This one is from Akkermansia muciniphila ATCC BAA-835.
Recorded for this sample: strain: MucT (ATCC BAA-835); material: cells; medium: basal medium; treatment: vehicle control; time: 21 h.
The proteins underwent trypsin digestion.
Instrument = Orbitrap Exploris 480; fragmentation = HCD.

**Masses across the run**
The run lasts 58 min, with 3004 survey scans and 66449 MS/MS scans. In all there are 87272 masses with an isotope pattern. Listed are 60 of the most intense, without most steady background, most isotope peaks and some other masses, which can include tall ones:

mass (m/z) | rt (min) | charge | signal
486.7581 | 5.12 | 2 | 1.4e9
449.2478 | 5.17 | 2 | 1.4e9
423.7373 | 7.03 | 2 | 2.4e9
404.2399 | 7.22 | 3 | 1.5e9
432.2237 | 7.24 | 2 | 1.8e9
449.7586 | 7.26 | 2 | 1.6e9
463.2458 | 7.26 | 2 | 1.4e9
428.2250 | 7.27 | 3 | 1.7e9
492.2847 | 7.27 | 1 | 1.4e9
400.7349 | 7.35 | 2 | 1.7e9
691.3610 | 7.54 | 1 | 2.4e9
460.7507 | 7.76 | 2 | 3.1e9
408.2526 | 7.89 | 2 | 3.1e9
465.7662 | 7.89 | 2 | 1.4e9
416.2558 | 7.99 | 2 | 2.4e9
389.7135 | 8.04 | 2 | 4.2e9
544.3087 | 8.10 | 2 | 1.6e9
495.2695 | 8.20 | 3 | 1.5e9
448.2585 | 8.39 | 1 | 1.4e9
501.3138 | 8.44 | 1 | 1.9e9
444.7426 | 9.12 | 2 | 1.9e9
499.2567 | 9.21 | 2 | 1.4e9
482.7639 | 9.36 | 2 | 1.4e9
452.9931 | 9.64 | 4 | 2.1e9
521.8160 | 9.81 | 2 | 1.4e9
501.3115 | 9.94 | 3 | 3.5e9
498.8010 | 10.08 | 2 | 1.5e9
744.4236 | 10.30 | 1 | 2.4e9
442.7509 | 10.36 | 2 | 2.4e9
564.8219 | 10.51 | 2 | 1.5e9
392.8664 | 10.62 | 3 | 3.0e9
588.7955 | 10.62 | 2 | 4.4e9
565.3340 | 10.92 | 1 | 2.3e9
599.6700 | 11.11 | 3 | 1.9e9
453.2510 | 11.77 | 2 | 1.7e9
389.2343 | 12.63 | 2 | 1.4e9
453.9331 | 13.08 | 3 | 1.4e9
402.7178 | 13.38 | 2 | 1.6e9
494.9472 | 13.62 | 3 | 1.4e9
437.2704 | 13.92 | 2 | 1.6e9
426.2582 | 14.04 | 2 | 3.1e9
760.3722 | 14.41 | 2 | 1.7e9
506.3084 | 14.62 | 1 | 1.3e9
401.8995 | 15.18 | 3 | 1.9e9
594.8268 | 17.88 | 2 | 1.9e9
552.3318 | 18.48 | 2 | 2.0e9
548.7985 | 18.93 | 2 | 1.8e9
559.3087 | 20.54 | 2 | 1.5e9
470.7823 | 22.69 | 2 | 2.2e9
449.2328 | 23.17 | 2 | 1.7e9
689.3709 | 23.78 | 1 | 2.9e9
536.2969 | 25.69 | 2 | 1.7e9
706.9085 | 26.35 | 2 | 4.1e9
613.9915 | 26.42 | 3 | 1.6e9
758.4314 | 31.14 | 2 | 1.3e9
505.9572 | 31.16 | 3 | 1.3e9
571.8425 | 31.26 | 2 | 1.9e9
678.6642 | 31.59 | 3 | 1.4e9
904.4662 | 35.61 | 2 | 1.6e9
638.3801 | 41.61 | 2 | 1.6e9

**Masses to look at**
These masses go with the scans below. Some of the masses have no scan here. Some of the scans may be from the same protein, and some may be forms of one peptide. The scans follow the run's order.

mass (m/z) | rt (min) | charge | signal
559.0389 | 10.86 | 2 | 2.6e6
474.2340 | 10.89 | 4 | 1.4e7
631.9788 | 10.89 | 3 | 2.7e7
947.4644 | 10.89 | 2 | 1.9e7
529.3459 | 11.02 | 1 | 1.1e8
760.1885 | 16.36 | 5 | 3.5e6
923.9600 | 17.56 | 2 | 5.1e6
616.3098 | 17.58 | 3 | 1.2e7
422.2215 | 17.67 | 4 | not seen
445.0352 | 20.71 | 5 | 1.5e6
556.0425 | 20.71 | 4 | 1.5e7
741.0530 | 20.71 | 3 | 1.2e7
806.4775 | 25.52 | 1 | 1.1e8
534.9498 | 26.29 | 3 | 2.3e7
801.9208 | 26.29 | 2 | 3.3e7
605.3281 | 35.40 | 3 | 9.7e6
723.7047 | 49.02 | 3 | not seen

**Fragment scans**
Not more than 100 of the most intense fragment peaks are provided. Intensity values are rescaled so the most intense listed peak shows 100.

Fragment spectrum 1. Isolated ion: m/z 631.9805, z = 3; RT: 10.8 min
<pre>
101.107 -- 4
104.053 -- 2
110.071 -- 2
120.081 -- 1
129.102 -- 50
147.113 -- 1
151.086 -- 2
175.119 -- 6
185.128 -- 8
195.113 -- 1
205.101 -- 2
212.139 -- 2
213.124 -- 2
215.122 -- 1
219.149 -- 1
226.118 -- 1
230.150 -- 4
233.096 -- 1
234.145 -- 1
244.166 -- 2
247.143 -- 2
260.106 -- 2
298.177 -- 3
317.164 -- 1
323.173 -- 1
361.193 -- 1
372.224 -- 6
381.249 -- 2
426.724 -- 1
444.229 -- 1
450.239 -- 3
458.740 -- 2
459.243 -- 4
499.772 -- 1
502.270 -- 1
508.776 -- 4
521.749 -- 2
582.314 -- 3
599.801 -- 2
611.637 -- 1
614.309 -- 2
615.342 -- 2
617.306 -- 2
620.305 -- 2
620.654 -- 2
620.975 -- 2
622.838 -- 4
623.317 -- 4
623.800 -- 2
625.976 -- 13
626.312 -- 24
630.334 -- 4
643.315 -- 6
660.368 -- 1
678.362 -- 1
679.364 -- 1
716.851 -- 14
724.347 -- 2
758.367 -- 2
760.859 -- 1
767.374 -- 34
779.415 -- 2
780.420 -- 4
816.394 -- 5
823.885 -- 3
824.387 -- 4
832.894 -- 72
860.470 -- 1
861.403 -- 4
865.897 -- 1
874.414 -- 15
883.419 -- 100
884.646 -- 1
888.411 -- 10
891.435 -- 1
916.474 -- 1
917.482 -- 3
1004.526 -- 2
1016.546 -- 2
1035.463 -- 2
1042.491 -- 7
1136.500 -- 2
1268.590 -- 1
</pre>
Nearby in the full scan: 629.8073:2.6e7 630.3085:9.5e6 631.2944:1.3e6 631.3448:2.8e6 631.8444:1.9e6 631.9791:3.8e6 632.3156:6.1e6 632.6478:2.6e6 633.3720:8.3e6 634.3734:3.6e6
Assigned peaks:
175.119: y1
502.270: y4
630.334: y5
816.394: y7
1042.491: y9
521.749: y9^2
599.801: y10^2
643.315: y11^2
716.851: y12^2
767.374: y13^2
832.894: y14^2
883.419: y15^2
230.150: b2
361.193: b3
426.724: b7^2
760.859: b13^2
1268.590: y11-NH3
758.367: y13-H2O^2
823.885: y14-H2O^2
824.387: y14-NH3^2
874.414: y15-H2O^2
212.139: b2-H2O
213.124: b2-NH3
444.229: b4-H2O
623.800: b11-H2O^2
101.107: a1
625.976: p-H2O^3
205.101: internal TM-CO
233.096: internal TM
104.053: immonium M
120.081: immonium F
626.312: p-H2O^3 M+1
Putative peptide: KTMTFSRPEGEQQQAR
How sure: confident, 99%
Source protein: von Willebrand factor type A (Amuc_1777, B2UMN9)

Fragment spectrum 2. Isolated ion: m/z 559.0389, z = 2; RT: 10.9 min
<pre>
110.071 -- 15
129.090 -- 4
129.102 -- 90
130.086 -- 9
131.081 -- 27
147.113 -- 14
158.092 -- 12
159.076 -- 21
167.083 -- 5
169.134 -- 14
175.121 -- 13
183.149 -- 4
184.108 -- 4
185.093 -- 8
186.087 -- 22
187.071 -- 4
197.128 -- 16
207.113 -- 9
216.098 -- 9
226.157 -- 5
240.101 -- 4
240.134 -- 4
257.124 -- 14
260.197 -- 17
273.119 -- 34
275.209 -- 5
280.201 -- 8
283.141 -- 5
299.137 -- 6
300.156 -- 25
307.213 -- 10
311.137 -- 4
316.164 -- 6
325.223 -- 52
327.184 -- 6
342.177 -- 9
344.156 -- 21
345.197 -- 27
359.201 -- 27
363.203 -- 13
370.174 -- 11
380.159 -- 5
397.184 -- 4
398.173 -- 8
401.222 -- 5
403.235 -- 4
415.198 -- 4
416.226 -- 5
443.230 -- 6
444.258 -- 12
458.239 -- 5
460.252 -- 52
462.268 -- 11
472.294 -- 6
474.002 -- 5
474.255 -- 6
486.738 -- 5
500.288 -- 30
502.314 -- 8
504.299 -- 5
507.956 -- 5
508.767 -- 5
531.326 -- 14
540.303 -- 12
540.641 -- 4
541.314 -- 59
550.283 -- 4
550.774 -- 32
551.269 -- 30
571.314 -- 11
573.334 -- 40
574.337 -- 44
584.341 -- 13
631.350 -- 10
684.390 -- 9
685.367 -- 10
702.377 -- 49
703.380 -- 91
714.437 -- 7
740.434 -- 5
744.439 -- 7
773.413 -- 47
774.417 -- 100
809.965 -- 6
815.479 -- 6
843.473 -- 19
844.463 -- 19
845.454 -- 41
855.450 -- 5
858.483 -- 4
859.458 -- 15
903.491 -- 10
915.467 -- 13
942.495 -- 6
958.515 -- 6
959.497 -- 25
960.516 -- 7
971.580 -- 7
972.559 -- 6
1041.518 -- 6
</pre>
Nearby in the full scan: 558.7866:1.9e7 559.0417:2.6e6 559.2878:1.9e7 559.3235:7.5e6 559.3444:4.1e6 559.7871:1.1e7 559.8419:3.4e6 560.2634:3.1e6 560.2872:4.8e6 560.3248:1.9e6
Assigned peaks: -
Putative peptide: unidentified
A peptide near this m/z would explain some peaks: SANAAEITPSR [z=2] - b2 159.076, b3 273.119, b4 344.156, y3 359.201, y4 460.252, y5 573.334, y6 702.377, y7 773.413

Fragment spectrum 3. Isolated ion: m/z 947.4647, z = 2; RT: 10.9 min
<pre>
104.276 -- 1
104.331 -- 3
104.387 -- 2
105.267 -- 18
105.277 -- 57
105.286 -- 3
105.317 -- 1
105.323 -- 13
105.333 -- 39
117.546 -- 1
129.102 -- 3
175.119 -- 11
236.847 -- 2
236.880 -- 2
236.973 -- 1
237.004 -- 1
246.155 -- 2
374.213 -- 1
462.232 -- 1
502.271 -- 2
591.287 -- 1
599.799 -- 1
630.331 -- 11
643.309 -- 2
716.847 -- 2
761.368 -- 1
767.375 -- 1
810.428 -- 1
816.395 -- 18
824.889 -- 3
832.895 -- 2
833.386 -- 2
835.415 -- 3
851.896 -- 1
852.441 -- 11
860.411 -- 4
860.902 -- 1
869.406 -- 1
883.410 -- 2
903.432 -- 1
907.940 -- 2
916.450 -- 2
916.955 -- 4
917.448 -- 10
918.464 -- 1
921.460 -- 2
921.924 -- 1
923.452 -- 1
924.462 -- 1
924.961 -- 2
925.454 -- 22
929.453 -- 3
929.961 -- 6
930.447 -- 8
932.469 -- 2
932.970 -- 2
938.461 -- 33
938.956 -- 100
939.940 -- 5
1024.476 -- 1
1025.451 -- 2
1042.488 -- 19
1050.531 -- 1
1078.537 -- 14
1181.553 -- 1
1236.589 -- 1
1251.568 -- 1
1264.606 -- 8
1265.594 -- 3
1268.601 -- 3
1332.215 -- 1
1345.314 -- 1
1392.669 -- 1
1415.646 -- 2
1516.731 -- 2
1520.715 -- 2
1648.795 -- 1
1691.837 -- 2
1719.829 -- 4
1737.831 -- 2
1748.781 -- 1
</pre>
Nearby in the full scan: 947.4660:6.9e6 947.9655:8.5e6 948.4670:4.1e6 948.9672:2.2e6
The same neutral mass as scan 1, at another charge and at about the same time. The peaks in common include that scan's y7, y9, y10^2, y11^2, y12^2, y13^2, y14^2 and y15^2.
Assigned peaks:
175.119: y1
246.155: y2
374.213: y3
502.271: y4
630.331: y5
816.395: y7
1042.488: y9
599.799: y10^2
643.309: y11^2
716.847: y12^2
767.375: y13^2
832.895: y14^2
883.410: y15^2
462.232: b4
852.441: b7
1078.537: b9
1264.606: b11
1392.669: b12
1520.715: b13
1648.795: b14
824.889: b14^2
1719.829: b15
860.411: b15^2
1024.476: y9-H2O
1025.451: y9-NH3
1181.553: y10-NH3
1268.601: y11-NH3
1415.646: y12-NH3
1516.731: y13-NH3
1748.781: y15-NH3
591.287: b5-H2O
835.415: b7-NH3
932.469: b8-NH3
851.896: b15-NH3^2
938.461: p-H2O^2
938.956: p-NH3^2
Putative peptide: KTMTFSRPEGEQQQAR
How sure: confident, 99%
Source protein: von Willebrand factor type A (Amuc_1777, B2UMN9)

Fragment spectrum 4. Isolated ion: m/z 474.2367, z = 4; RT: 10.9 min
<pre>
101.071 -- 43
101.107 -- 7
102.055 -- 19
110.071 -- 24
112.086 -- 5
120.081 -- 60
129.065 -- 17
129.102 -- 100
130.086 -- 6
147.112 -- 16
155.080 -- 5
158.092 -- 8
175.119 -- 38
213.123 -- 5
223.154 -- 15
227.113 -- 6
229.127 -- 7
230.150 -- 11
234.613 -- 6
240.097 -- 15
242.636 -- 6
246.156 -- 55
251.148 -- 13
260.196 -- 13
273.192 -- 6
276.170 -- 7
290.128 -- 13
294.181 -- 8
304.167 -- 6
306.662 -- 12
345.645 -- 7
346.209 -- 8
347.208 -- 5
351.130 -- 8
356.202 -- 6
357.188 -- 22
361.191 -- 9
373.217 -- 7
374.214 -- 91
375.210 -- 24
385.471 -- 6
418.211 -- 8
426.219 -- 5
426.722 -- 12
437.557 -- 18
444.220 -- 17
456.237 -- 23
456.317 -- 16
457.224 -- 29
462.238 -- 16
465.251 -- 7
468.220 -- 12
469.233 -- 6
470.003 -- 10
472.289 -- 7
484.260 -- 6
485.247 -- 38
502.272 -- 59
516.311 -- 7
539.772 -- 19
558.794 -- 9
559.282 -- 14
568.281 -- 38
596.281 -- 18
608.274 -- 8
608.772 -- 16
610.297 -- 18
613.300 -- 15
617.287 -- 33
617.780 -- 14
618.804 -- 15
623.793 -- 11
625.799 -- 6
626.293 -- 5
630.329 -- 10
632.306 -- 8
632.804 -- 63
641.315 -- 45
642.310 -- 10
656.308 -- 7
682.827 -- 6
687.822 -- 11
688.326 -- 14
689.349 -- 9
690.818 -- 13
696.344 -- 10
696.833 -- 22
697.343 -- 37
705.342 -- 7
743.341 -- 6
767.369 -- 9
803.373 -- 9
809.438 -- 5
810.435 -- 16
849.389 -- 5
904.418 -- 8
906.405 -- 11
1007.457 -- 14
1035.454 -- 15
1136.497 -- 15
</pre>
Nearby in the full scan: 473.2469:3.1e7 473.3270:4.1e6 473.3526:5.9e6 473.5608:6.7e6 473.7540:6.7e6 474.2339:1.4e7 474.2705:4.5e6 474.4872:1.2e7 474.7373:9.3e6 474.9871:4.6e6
The same neutral mass as scan 1, in a different charge state and at about the same time. Recurring here: that scan's b2, b3, b7^2, y1, y4, y5 and y13^2.
Assigned peaks:
175.119: y1
246.156: y2
374.214: y3
502.272: y4
630.329: y5
767.369: y13^2
230.150: b2
361.191: b3
462.238: b4
696.344: b6
426.722: b7^2
539.772: b9^2
568.281: b10^2
632.804: b11^2
696.833: b12^2
158.092: y1-NH3
229.127: y2-NH3
356.202: y3-H2O
357.188: y3-NH3
484.260: y4-H2O
485.247: y4-NH3
613.300: y5-NH3
213.123: b2-NH3
444.220: b4-H2O
418.211: b7-NH3^2
559.282: b10-H2O^2
623.793: b11-H2O^2
687.822: b12-H2O^2
688.326: b12-NH3^2
101.107: a1
101.071: immonium Q
102.055: immonium E
112.086: immonium R-NH3
120.081: immonium F
Putative peptide: KTMTFSRPEGEQQQAR
How sure: confident, 99%
Source protein: von Willebrand factor type A (Amuc_1777, B2UMN9)

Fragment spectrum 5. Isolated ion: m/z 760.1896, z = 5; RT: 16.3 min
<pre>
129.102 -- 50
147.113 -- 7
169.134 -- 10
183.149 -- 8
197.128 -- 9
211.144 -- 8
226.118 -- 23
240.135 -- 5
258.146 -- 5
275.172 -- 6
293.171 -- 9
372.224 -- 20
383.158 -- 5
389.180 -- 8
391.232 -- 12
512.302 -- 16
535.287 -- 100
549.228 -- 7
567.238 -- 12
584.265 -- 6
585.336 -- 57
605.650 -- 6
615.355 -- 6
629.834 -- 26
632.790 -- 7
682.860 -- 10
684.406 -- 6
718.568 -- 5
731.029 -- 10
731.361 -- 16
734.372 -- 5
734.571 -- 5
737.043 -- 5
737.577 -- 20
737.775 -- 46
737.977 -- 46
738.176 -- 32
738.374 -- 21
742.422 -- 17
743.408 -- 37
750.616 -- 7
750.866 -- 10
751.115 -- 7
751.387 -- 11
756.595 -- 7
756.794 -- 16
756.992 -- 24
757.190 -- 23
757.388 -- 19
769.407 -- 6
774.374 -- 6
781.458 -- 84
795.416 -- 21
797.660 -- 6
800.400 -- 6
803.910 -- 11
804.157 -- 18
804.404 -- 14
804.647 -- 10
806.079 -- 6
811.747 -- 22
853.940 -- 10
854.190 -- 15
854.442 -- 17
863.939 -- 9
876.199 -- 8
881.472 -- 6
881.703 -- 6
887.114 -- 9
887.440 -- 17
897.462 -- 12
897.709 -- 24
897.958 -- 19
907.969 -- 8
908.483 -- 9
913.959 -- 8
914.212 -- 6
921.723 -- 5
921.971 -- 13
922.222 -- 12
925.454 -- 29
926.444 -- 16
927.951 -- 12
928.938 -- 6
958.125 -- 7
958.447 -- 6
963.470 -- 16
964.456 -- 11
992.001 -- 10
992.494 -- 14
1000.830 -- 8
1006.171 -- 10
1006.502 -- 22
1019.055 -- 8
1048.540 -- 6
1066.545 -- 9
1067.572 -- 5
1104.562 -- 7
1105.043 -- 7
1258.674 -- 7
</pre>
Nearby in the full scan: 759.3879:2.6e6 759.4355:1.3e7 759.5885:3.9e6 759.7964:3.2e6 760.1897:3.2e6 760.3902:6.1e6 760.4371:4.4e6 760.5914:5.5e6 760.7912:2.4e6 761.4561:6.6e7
Assigned peaks:
147.113: y1
275.172: y2
585.336: y6
293.171: y6^2
684.406: y7
781.458: y8
391.232: y8^2
512.302: y10^2
682.860: y13^2
795.416: y15^2
907.969: y17^2
605.650: y17^3
737.577: y34^5
211.144: b2
854.442: b8
769.407: b14^2
927.951: b17^2
992.001: b18^2
1104.562: b20^2
811.747: b22^3
887.114: b24^3
925.454: b25^3
963.470: b26^3
1006.171: b27^3
129.102: y1-H2O
258.146: y2-NH3
738.374: y14-NH3^2
183.149: a2
756.595: p-H2O^5
756.794: p-NH3^5
240.135: internal PAA
567.238: internal PQPED
584.265: internal PEDNK
737.775: y34^5 M+1
737.977: y34^5 M+2
738.176: y34^5 M+3
756.992: p-NH3^5 M+1
757.190: p-NH3^5 M+2
757.388: p-NH3^5 M+3
1006.502: b27^3 M+1
Putative peptide: LPSSPEKDRLPETSGMEKPQPQPEDNKPVPAAAQK
How sure: fairly confident, 90%
Source protein: von Willebrand factor type A (Amuc_1777, B2UMN9)

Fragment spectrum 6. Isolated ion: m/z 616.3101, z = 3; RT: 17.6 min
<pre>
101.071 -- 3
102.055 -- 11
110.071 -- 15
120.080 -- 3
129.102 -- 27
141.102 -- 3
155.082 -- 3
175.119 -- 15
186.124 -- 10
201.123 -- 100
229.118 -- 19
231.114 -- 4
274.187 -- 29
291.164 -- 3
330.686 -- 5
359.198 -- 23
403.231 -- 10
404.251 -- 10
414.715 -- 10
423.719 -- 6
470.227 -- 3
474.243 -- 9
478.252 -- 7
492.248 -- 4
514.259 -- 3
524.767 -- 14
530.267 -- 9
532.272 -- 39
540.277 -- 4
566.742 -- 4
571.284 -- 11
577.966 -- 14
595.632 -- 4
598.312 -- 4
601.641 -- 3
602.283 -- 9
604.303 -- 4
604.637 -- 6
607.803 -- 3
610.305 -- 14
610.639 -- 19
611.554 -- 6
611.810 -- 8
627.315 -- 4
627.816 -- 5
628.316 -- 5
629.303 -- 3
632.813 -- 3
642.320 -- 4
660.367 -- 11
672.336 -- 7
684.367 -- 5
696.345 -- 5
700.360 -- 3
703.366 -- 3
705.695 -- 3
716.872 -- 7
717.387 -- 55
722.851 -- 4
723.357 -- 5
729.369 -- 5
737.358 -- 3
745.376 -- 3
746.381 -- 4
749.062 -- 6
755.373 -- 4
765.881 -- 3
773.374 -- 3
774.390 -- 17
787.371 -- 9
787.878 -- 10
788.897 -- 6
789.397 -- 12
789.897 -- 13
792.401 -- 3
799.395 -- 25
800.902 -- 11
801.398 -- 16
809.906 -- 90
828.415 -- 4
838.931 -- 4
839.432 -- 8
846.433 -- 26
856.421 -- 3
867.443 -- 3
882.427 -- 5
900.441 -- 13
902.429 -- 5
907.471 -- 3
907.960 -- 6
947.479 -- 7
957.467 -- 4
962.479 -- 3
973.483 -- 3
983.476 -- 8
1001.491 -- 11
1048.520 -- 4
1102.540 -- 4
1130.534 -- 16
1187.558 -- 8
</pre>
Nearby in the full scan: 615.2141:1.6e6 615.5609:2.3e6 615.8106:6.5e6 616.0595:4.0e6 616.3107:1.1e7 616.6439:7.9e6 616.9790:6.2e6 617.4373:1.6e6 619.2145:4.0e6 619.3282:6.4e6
Assigned peaks:
175.119: y1
274.187: y2
403.231: y3
532.272: y4
660.367: y5
330.686: y5^2
717.387: y6
359.198: y6^2
846.433: y7
423.719: y7^2
947.479: y8
474.243: y8^2
1048.520: y9
524.767: y9^2
716.872: y12^2
774.390: y13^2
809.906: y14^2
540.277: y14^3
577.966: y15^3
229.118: b2
571.284: b5
684.367: b6
799.395: b7
900.441: b8
1001.491: b9
1130.534: b10
1187.558: b11
722.851: b13^2
787.371: b14^2
514.259: y4-H2O
700.360: y6-NH3
828.415: y7-H2O
414.715: y7-H2O^2
765.881: y13-NH3^2
800.902: y14-H2O^2
801.398: y14-NH3^2
882.427: b8-H2O
983.476: b9-H2O
492.248: b9-H2O^2
201.123: a2
1102.540: a10
610.305: p-H2O^3
610.639: p-NH3^3
186.124: internal GK
102.055: immonium E
723.357: b13^2 M+1
787.878: b14^2 M+1
Putative peptide: DIADRLDTTEGKEEVR
How sure: confident, 99%
Source protein: von Willebrand factor type A (Amuc_1777, B2UMN9)

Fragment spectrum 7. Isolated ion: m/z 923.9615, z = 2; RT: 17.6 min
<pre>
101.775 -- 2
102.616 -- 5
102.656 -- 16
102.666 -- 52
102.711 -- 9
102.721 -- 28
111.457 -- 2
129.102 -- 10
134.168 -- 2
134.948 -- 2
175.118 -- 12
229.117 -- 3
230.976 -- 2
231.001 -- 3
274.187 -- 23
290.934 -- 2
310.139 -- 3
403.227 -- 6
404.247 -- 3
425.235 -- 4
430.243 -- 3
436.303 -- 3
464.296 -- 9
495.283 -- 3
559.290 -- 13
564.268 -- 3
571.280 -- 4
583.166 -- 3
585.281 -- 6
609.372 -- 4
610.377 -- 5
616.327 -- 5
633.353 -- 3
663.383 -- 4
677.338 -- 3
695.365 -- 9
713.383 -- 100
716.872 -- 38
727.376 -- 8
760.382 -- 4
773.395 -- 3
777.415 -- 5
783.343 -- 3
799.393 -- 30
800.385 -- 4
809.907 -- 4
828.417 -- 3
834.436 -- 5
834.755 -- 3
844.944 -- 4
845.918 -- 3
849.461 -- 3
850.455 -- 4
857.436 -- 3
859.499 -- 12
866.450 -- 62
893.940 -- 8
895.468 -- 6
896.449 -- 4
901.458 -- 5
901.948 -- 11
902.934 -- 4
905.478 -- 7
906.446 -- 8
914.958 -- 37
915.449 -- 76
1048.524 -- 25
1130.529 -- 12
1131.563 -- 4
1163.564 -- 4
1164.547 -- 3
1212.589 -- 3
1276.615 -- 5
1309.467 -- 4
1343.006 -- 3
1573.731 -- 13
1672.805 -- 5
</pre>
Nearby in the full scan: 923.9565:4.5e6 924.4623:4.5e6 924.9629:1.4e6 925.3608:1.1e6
The same neutral mass as scan 6, in a different charge state and at about the same time. The peaks in common include that scan's b7, b10, y1, y2, y3, y9, y12^2 and y14^2.
Assigned peaks:
175.118: y1
274.187: y2
403.227: y3
1048.524: y9
1163.564: y10
1276.615: y11
716.872: y12^2
809.907: y14^2
866.450: y15^2
229.117: b2
571.280: b5
799.393: b7
1130.529: b10
1573.731: b14
1672.805: b15
828.417: y7-H2O
857.436: y15-H2O^2
585.281: b11-H2O^2
914.958: p-H2O^2
915.449: p-NH3^2
Putative peptide: DIADRLDTTEGKEEVR
How sure: confident, 99%
Source protein: von Willebrand factor type A (Amuc_1777, B2UMN9)

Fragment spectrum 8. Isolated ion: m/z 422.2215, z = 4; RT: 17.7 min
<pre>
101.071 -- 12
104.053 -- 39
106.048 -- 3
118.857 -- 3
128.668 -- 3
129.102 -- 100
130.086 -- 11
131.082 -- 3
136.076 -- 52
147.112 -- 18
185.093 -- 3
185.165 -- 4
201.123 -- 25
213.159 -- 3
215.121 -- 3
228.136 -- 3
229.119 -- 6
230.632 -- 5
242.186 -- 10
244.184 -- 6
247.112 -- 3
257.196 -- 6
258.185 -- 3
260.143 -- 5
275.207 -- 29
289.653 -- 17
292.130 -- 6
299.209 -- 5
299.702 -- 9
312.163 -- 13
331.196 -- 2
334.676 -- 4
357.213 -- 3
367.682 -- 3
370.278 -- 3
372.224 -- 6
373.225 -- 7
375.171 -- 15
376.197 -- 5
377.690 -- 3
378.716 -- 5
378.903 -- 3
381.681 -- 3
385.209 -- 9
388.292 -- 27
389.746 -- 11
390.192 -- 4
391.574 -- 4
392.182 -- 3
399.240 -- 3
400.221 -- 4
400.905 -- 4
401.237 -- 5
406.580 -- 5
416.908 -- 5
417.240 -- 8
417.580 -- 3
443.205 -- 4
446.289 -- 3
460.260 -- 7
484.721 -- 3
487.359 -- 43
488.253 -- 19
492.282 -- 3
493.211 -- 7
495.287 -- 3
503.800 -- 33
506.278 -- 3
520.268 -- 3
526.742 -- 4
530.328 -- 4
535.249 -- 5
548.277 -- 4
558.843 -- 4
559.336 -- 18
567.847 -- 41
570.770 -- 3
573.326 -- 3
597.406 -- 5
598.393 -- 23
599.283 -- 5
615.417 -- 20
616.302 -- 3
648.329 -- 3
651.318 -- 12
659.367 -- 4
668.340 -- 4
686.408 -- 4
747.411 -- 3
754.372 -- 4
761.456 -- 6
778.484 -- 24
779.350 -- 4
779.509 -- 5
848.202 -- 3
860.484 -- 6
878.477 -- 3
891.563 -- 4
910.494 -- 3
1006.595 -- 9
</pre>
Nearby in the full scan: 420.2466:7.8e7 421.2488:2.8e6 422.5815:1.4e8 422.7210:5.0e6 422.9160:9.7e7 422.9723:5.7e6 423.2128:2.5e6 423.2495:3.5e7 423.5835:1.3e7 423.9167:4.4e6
Assigned peaks: -
Putative peptide: no confident match
A peptide near this m/z would explain some peaks: MKDIYQVIKK [z=3] - y1 147.112, b2 260.143, y2 275.207, b3 375.171, y3 388.292, y4 487.359, b4 488.253, y5 615.417, b5 651.318, y6 778.484, y7 891.563, y8 1006.595

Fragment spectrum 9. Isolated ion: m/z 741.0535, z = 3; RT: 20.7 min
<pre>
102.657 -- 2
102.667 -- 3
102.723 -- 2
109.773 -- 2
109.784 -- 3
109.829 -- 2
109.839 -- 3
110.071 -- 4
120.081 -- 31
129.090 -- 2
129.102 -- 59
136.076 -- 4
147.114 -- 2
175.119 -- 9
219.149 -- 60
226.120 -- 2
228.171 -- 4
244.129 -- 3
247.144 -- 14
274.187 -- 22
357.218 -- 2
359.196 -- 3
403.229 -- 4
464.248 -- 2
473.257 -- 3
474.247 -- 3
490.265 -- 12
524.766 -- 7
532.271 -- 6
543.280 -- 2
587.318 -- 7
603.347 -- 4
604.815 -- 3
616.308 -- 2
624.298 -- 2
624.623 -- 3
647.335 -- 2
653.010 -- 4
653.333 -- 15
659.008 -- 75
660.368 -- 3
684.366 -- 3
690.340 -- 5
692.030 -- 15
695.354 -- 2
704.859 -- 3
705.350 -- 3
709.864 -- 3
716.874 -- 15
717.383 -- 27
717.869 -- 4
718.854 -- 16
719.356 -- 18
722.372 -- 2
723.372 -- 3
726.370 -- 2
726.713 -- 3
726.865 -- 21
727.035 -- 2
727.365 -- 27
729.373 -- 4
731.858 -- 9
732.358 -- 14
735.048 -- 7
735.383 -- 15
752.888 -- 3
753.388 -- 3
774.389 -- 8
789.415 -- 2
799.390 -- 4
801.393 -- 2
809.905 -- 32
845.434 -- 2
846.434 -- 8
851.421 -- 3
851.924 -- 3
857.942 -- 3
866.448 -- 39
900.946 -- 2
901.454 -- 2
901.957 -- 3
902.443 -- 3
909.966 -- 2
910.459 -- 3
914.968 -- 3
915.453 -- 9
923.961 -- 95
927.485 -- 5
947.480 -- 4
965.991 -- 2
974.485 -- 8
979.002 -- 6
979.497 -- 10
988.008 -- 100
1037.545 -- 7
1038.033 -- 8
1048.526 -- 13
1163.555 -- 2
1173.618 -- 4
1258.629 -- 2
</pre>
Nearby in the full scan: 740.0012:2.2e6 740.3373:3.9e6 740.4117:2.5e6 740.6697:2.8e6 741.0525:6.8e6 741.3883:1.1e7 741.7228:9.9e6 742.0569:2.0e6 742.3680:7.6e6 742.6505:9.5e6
Compared with scan 6, the neutral mass is about 374.23 Da heavier. The peaks in common include that scan's y7, y8, y8^2, y9, y9^2, y12^2, y13^2 and y14^2. Shifted by that mass, divided by the ion's charge: scan 6's b2 to 603.347 (b5 here), b7 to 1173.618 (b10 here), b13^2 to 909.966 (b16^2 here), b14^2 to 974.485 (b17^2 here).
Assigned peaks:
175.119: y1
274.187: y2
403.229: y3
532.271: y4
660.368: y5
717.383: y6
359.196: y6^2
846.434: y7
947.480: y8
474.247: y8^2
1048.526: y9
524.766: y9^2
1163.555: y10
716.874: y12^2
774.389: y13^2
809.905: y14^2
866.448: y15^2
923.961: y16^2
616.308: y16^3
988.008: y17^2
659.008: y17^3
1037.545: y18^2
692.030: y18^3
247.144: b2
490.265: b4
603.347: b5
789.415: b7
473.257: b8^2
1173.618: b10
587.318: b10^2
752.888: b13^2
845.434: b15^2
909.966: b16^2
974.485: b17^2
1258.629: y11-H2O
801.393: y14-NH3^2
857.942: y15-NH3^2
915.453: y16-NH3^2
979.002: y17-H2O^2
979.497: y17-NH3^2
901.454: b16-NH3^2
219.149: a2
735.048: p-H2O^3
735.383: p-NH3^3
228.171: internal VK
244.129: internal KD
120.081: immonium F
753.388: b13^2 M+1
901.957: b16-NH3^2 M+1
910.459: b16^2 M+1
Putative peptide: FVKDIADRLDTTEGKEEVR
How sure: confident, 99%
Source protein: von Willebrand factor type A (Amuc_1777, B2UMN9)

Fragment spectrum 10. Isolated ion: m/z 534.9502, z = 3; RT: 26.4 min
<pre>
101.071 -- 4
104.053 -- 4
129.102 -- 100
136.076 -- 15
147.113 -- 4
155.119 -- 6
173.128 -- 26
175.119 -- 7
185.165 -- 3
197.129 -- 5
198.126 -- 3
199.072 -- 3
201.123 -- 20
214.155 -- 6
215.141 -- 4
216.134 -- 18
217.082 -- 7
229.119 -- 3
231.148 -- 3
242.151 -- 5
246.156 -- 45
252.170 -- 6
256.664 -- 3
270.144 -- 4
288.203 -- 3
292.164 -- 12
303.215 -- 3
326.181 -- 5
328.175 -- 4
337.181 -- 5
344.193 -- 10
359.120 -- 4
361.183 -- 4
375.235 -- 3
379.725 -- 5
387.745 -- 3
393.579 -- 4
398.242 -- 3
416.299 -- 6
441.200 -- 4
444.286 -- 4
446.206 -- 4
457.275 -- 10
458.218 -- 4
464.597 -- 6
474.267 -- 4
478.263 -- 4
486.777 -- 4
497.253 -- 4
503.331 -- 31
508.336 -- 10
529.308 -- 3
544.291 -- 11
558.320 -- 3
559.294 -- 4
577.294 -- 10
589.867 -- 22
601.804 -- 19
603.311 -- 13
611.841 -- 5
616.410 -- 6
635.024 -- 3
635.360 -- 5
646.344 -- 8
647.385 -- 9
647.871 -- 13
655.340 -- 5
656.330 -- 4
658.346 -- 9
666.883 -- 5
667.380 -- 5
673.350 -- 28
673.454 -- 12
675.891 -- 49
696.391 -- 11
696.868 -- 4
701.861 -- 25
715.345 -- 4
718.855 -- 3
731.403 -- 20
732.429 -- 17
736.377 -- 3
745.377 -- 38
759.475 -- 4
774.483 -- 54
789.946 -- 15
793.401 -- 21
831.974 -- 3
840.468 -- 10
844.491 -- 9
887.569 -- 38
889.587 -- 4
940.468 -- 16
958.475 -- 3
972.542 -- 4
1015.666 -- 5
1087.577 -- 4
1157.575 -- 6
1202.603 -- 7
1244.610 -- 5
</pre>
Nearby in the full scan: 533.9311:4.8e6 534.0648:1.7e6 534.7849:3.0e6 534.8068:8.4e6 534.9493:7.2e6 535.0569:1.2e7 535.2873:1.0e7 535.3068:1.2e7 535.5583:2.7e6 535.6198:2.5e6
Assigned peaks:
175.119: y1
246.156: y2
361.183: y3
474.267: y4
603.311: y5
731.403: y6
844.491: y7
972.542: y8
486.777: y8^2
1087.577: y9
544.291: y9^2
1202.603: y10
601.804: y10^2
658.346: y11^2
701.861: y12^2
745.377: y13^2
497.253: y13^3
201.123: b2
478.263: y8-NH3^2
736.377: y13-H2O^2
270.144: b3-H2O
173.128: a2
359.120: internal DDQ
101.071: immonium Q
Putative peptide: LSSIDDQIKEIDAR
How sure: confident, 99%
Source protein: von Willebrand factor type A (Amuc_1777, B2UMN9)
Likely co-fragmented peptide: SKQLTDIGDYKITGLSIRK [z=4] - y1 147.113, b2 216.134, y2 303.215, b3 344.193, y3 416.299, b4 457.275, y4 503.331, b5 558.320, y5 616.410, b6 673.350, y7 774.483, y8 887.569, y9 1015.666

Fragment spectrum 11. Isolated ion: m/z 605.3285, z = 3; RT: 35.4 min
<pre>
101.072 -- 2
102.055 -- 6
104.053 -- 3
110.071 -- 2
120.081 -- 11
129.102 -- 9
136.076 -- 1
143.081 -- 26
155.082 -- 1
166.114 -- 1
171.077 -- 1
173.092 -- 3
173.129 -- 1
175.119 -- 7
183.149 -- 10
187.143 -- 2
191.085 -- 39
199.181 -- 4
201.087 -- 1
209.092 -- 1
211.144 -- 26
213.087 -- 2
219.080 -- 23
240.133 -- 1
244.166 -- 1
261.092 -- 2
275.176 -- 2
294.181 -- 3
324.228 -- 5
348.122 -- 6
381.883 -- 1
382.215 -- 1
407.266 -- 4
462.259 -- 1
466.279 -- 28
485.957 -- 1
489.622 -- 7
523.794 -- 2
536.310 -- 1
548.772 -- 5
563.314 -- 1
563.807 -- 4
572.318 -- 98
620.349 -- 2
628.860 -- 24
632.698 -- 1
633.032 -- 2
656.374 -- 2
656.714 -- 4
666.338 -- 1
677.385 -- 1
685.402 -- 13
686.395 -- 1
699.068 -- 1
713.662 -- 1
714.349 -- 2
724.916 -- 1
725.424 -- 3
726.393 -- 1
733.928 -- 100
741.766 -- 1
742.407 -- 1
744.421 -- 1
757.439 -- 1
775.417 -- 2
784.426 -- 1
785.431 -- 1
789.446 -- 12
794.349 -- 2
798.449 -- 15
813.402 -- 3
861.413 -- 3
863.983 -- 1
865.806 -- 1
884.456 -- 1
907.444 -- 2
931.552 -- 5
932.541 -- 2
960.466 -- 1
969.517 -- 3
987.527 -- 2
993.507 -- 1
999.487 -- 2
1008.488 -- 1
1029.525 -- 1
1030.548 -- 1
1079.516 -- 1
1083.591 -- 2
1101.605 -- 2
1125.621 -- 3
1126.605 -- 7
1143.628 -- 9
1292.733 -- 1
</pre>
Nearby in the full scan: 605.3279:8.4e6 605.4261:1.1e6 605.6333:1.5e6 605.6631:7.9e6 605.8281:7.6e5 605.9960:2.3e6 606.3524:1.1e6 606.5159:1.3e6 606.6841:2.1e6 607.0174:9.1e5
Assigned peaks:
175.119: y1
166.114: y2^2
462.259: y3
931.552: y8
466.279: y8^2
523.794: y9^2
1143.628: y10
572.318: y10^2
628.860: y11^2
685.402: y12^2
733.928: y13^2
489.622: y13^3
798.449: y14^2
219.080: b2
348.122: b3
1125.621: y10-H2O
1126.605: y10-NH3
563.314: y10-H2O^2
563.807: y10-NH3^2
620.349: y11-NH3^2
724.916: y13-H2O^2
789.446: y14-H2O^2
191.085: a2
183.149: internal PL-CO
211.144: internal PL
213.087: internal PD
261.092: internal ME
324.228: internal PLI
536.310: internal PLIPD
102.055: immonium E
104.053: immonium M
Putative peptide: SMEPLIPDGSLVIMRR
How sure: confident, 99%
Source protein: Peptidase S24 and S26 domain protein (Amuc_1794, B2UMQ6)

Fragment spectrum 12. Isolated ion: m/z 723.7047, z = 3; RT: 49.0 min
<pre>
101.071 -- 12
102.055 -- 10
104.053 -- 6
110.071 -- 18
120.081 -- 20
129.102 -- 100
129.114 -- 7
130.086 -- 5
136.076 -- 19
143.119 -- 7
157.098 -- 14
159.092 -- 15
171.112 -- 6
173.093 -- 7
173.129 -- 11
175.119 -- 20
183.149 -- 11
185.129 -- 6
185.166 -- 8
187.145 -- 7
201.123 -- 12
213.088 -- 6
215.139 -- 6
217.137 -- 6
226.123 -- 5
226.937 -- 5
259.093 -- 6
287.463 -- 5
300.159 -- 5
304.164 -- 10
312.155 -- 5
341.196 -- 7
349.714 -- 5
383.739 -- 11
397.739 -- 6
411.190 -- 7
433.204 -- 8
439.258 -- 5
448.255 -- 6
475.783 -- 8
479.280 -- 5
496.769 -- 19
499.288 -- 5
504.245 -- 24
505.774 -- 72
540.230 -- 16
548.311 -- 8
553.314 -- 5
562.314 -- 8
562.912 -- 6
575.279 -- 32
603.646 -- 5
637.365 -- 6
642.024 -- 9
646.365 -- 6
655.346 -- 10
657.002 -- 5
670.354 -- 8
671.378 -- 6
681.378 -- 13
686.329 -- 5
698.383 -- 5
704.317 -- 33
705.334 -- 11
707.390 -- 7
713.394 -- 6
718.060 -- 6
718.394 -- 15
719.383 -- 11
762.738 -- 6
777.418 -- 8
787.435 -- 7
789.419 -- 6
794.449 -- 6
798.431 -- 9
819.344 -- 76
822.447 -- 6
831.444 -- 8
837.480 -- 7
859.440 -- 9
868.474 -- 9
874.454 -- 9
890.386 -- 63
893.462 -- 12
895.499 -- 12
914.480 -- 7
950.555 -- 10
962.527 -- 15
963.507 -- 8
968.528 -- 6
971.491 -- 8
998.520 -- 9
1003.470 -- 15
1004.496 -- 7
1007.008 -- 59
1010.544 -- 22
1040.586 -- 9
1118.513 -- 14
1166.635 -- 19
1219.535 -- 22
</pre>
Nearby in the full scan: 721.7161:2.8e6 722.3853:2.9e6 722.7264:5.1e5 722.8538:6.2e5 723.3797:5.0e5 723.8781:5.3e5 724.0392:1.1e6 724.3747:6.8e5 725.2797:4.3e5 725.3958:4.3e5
Assigned peaks:
175.119: y1
304.164: y2
433.204: y3
504.245: y4
575.279: y5
704.317: y6
819.344: y7
890.386: y8
1003.470: y9
1118.513: y10
1219.535: y11
1007.008: y17^2
157.098: b2
837.480: b7
950.555: b8
475.783: b8^2
1166.635: b10
129.102: a2
185.129: internal LA
187.145: internal LT-CO
215.139: internal LT
259.093: internal EE
101.071: immonium Q
102.055: immonium E
129.114: immonium R
159.092: immonium W
Putative peptide: GVPLRQWLTDLADEAAEER
How sure: confident, 99%
Source protein: Peptidase S24 and S26 domain protein (Amuc_1794, B2UMQ6)

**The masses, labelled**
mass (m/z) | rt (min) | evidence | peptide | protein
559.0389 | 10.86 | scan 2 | unknown | -
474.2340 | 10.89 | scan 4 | KTMTFSRPEGEQQQAR | von Willebrand factor type A (B2UMN9)
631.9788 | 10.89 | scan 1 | KTMTFSRPEGEQQQAR | von Willebrand factor type A (B2UMN9)
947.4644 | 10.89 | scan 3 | KTMTFSRPEGEQQQAR | von Willebrand factor type A (B2UMN9)
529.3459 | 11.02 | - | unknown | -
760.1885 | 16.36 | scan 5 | LPSSPEKDRLPETSGMEKPQPQPEDNKPVPAAAQK | von Willebrand factor type A (B2UMN9)
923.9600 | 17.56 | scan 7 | DIADRLDTTEGKEEVR | von Willebrand factor type A (B2UMN9)
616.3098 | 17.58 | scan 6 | DIADRLDTTEGKEEVR | von Willebrand factor type A (B2UMN9)
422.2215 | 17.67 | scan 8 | unknown | -
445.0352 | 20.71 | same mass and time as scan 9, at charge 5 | FVKDIADRLDTTEGKEEVR | von Willebrand factor type A (B2UMN9)
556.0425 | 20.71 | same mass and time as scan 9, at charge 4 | FVKDIADRLDTTEGKEEVR | von Willebrand factor type A (B2UMN9)
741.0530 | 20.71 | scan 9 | FVKDIADRLDTTEGKEEVR | von Willebrand factor type A (B2UMN9)
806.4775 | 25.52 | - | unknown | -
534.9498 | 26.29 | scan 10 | LSSIDDQIKEIDAR | von Willebrand factor type A (B2UMN9)
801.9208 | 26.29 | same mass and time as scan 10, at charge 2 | LSSIDDQIKEIDAR | von Willebrand factor type A (B2UMN9)
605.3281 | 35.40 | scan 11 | SMEPLIPDGSLVIMRR | Peptidase S24 and S26 domain protein (B2UMQ6)
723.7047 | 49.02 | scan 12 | GVPLRQWLTDLADEAAEER | Peptidase S24 and S26 domain protein (B2UMQ6)

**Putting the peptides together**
- Scans 1, 3, 4, 5, 6, 7, 9 and 10: 5 peptides of von Willebrand factor type A (Amuc_1777, B2UMN9). These scans cover residues 284-302, 452-481 and 680-714 of its 754 residues.
- Scans 11 and 12: 2 peptides of Peptidase S24 and S26 domain protein (Amuc_1794, B2UMQ6). These scans cover residues 93-111 and 180-195 of its 268 residues.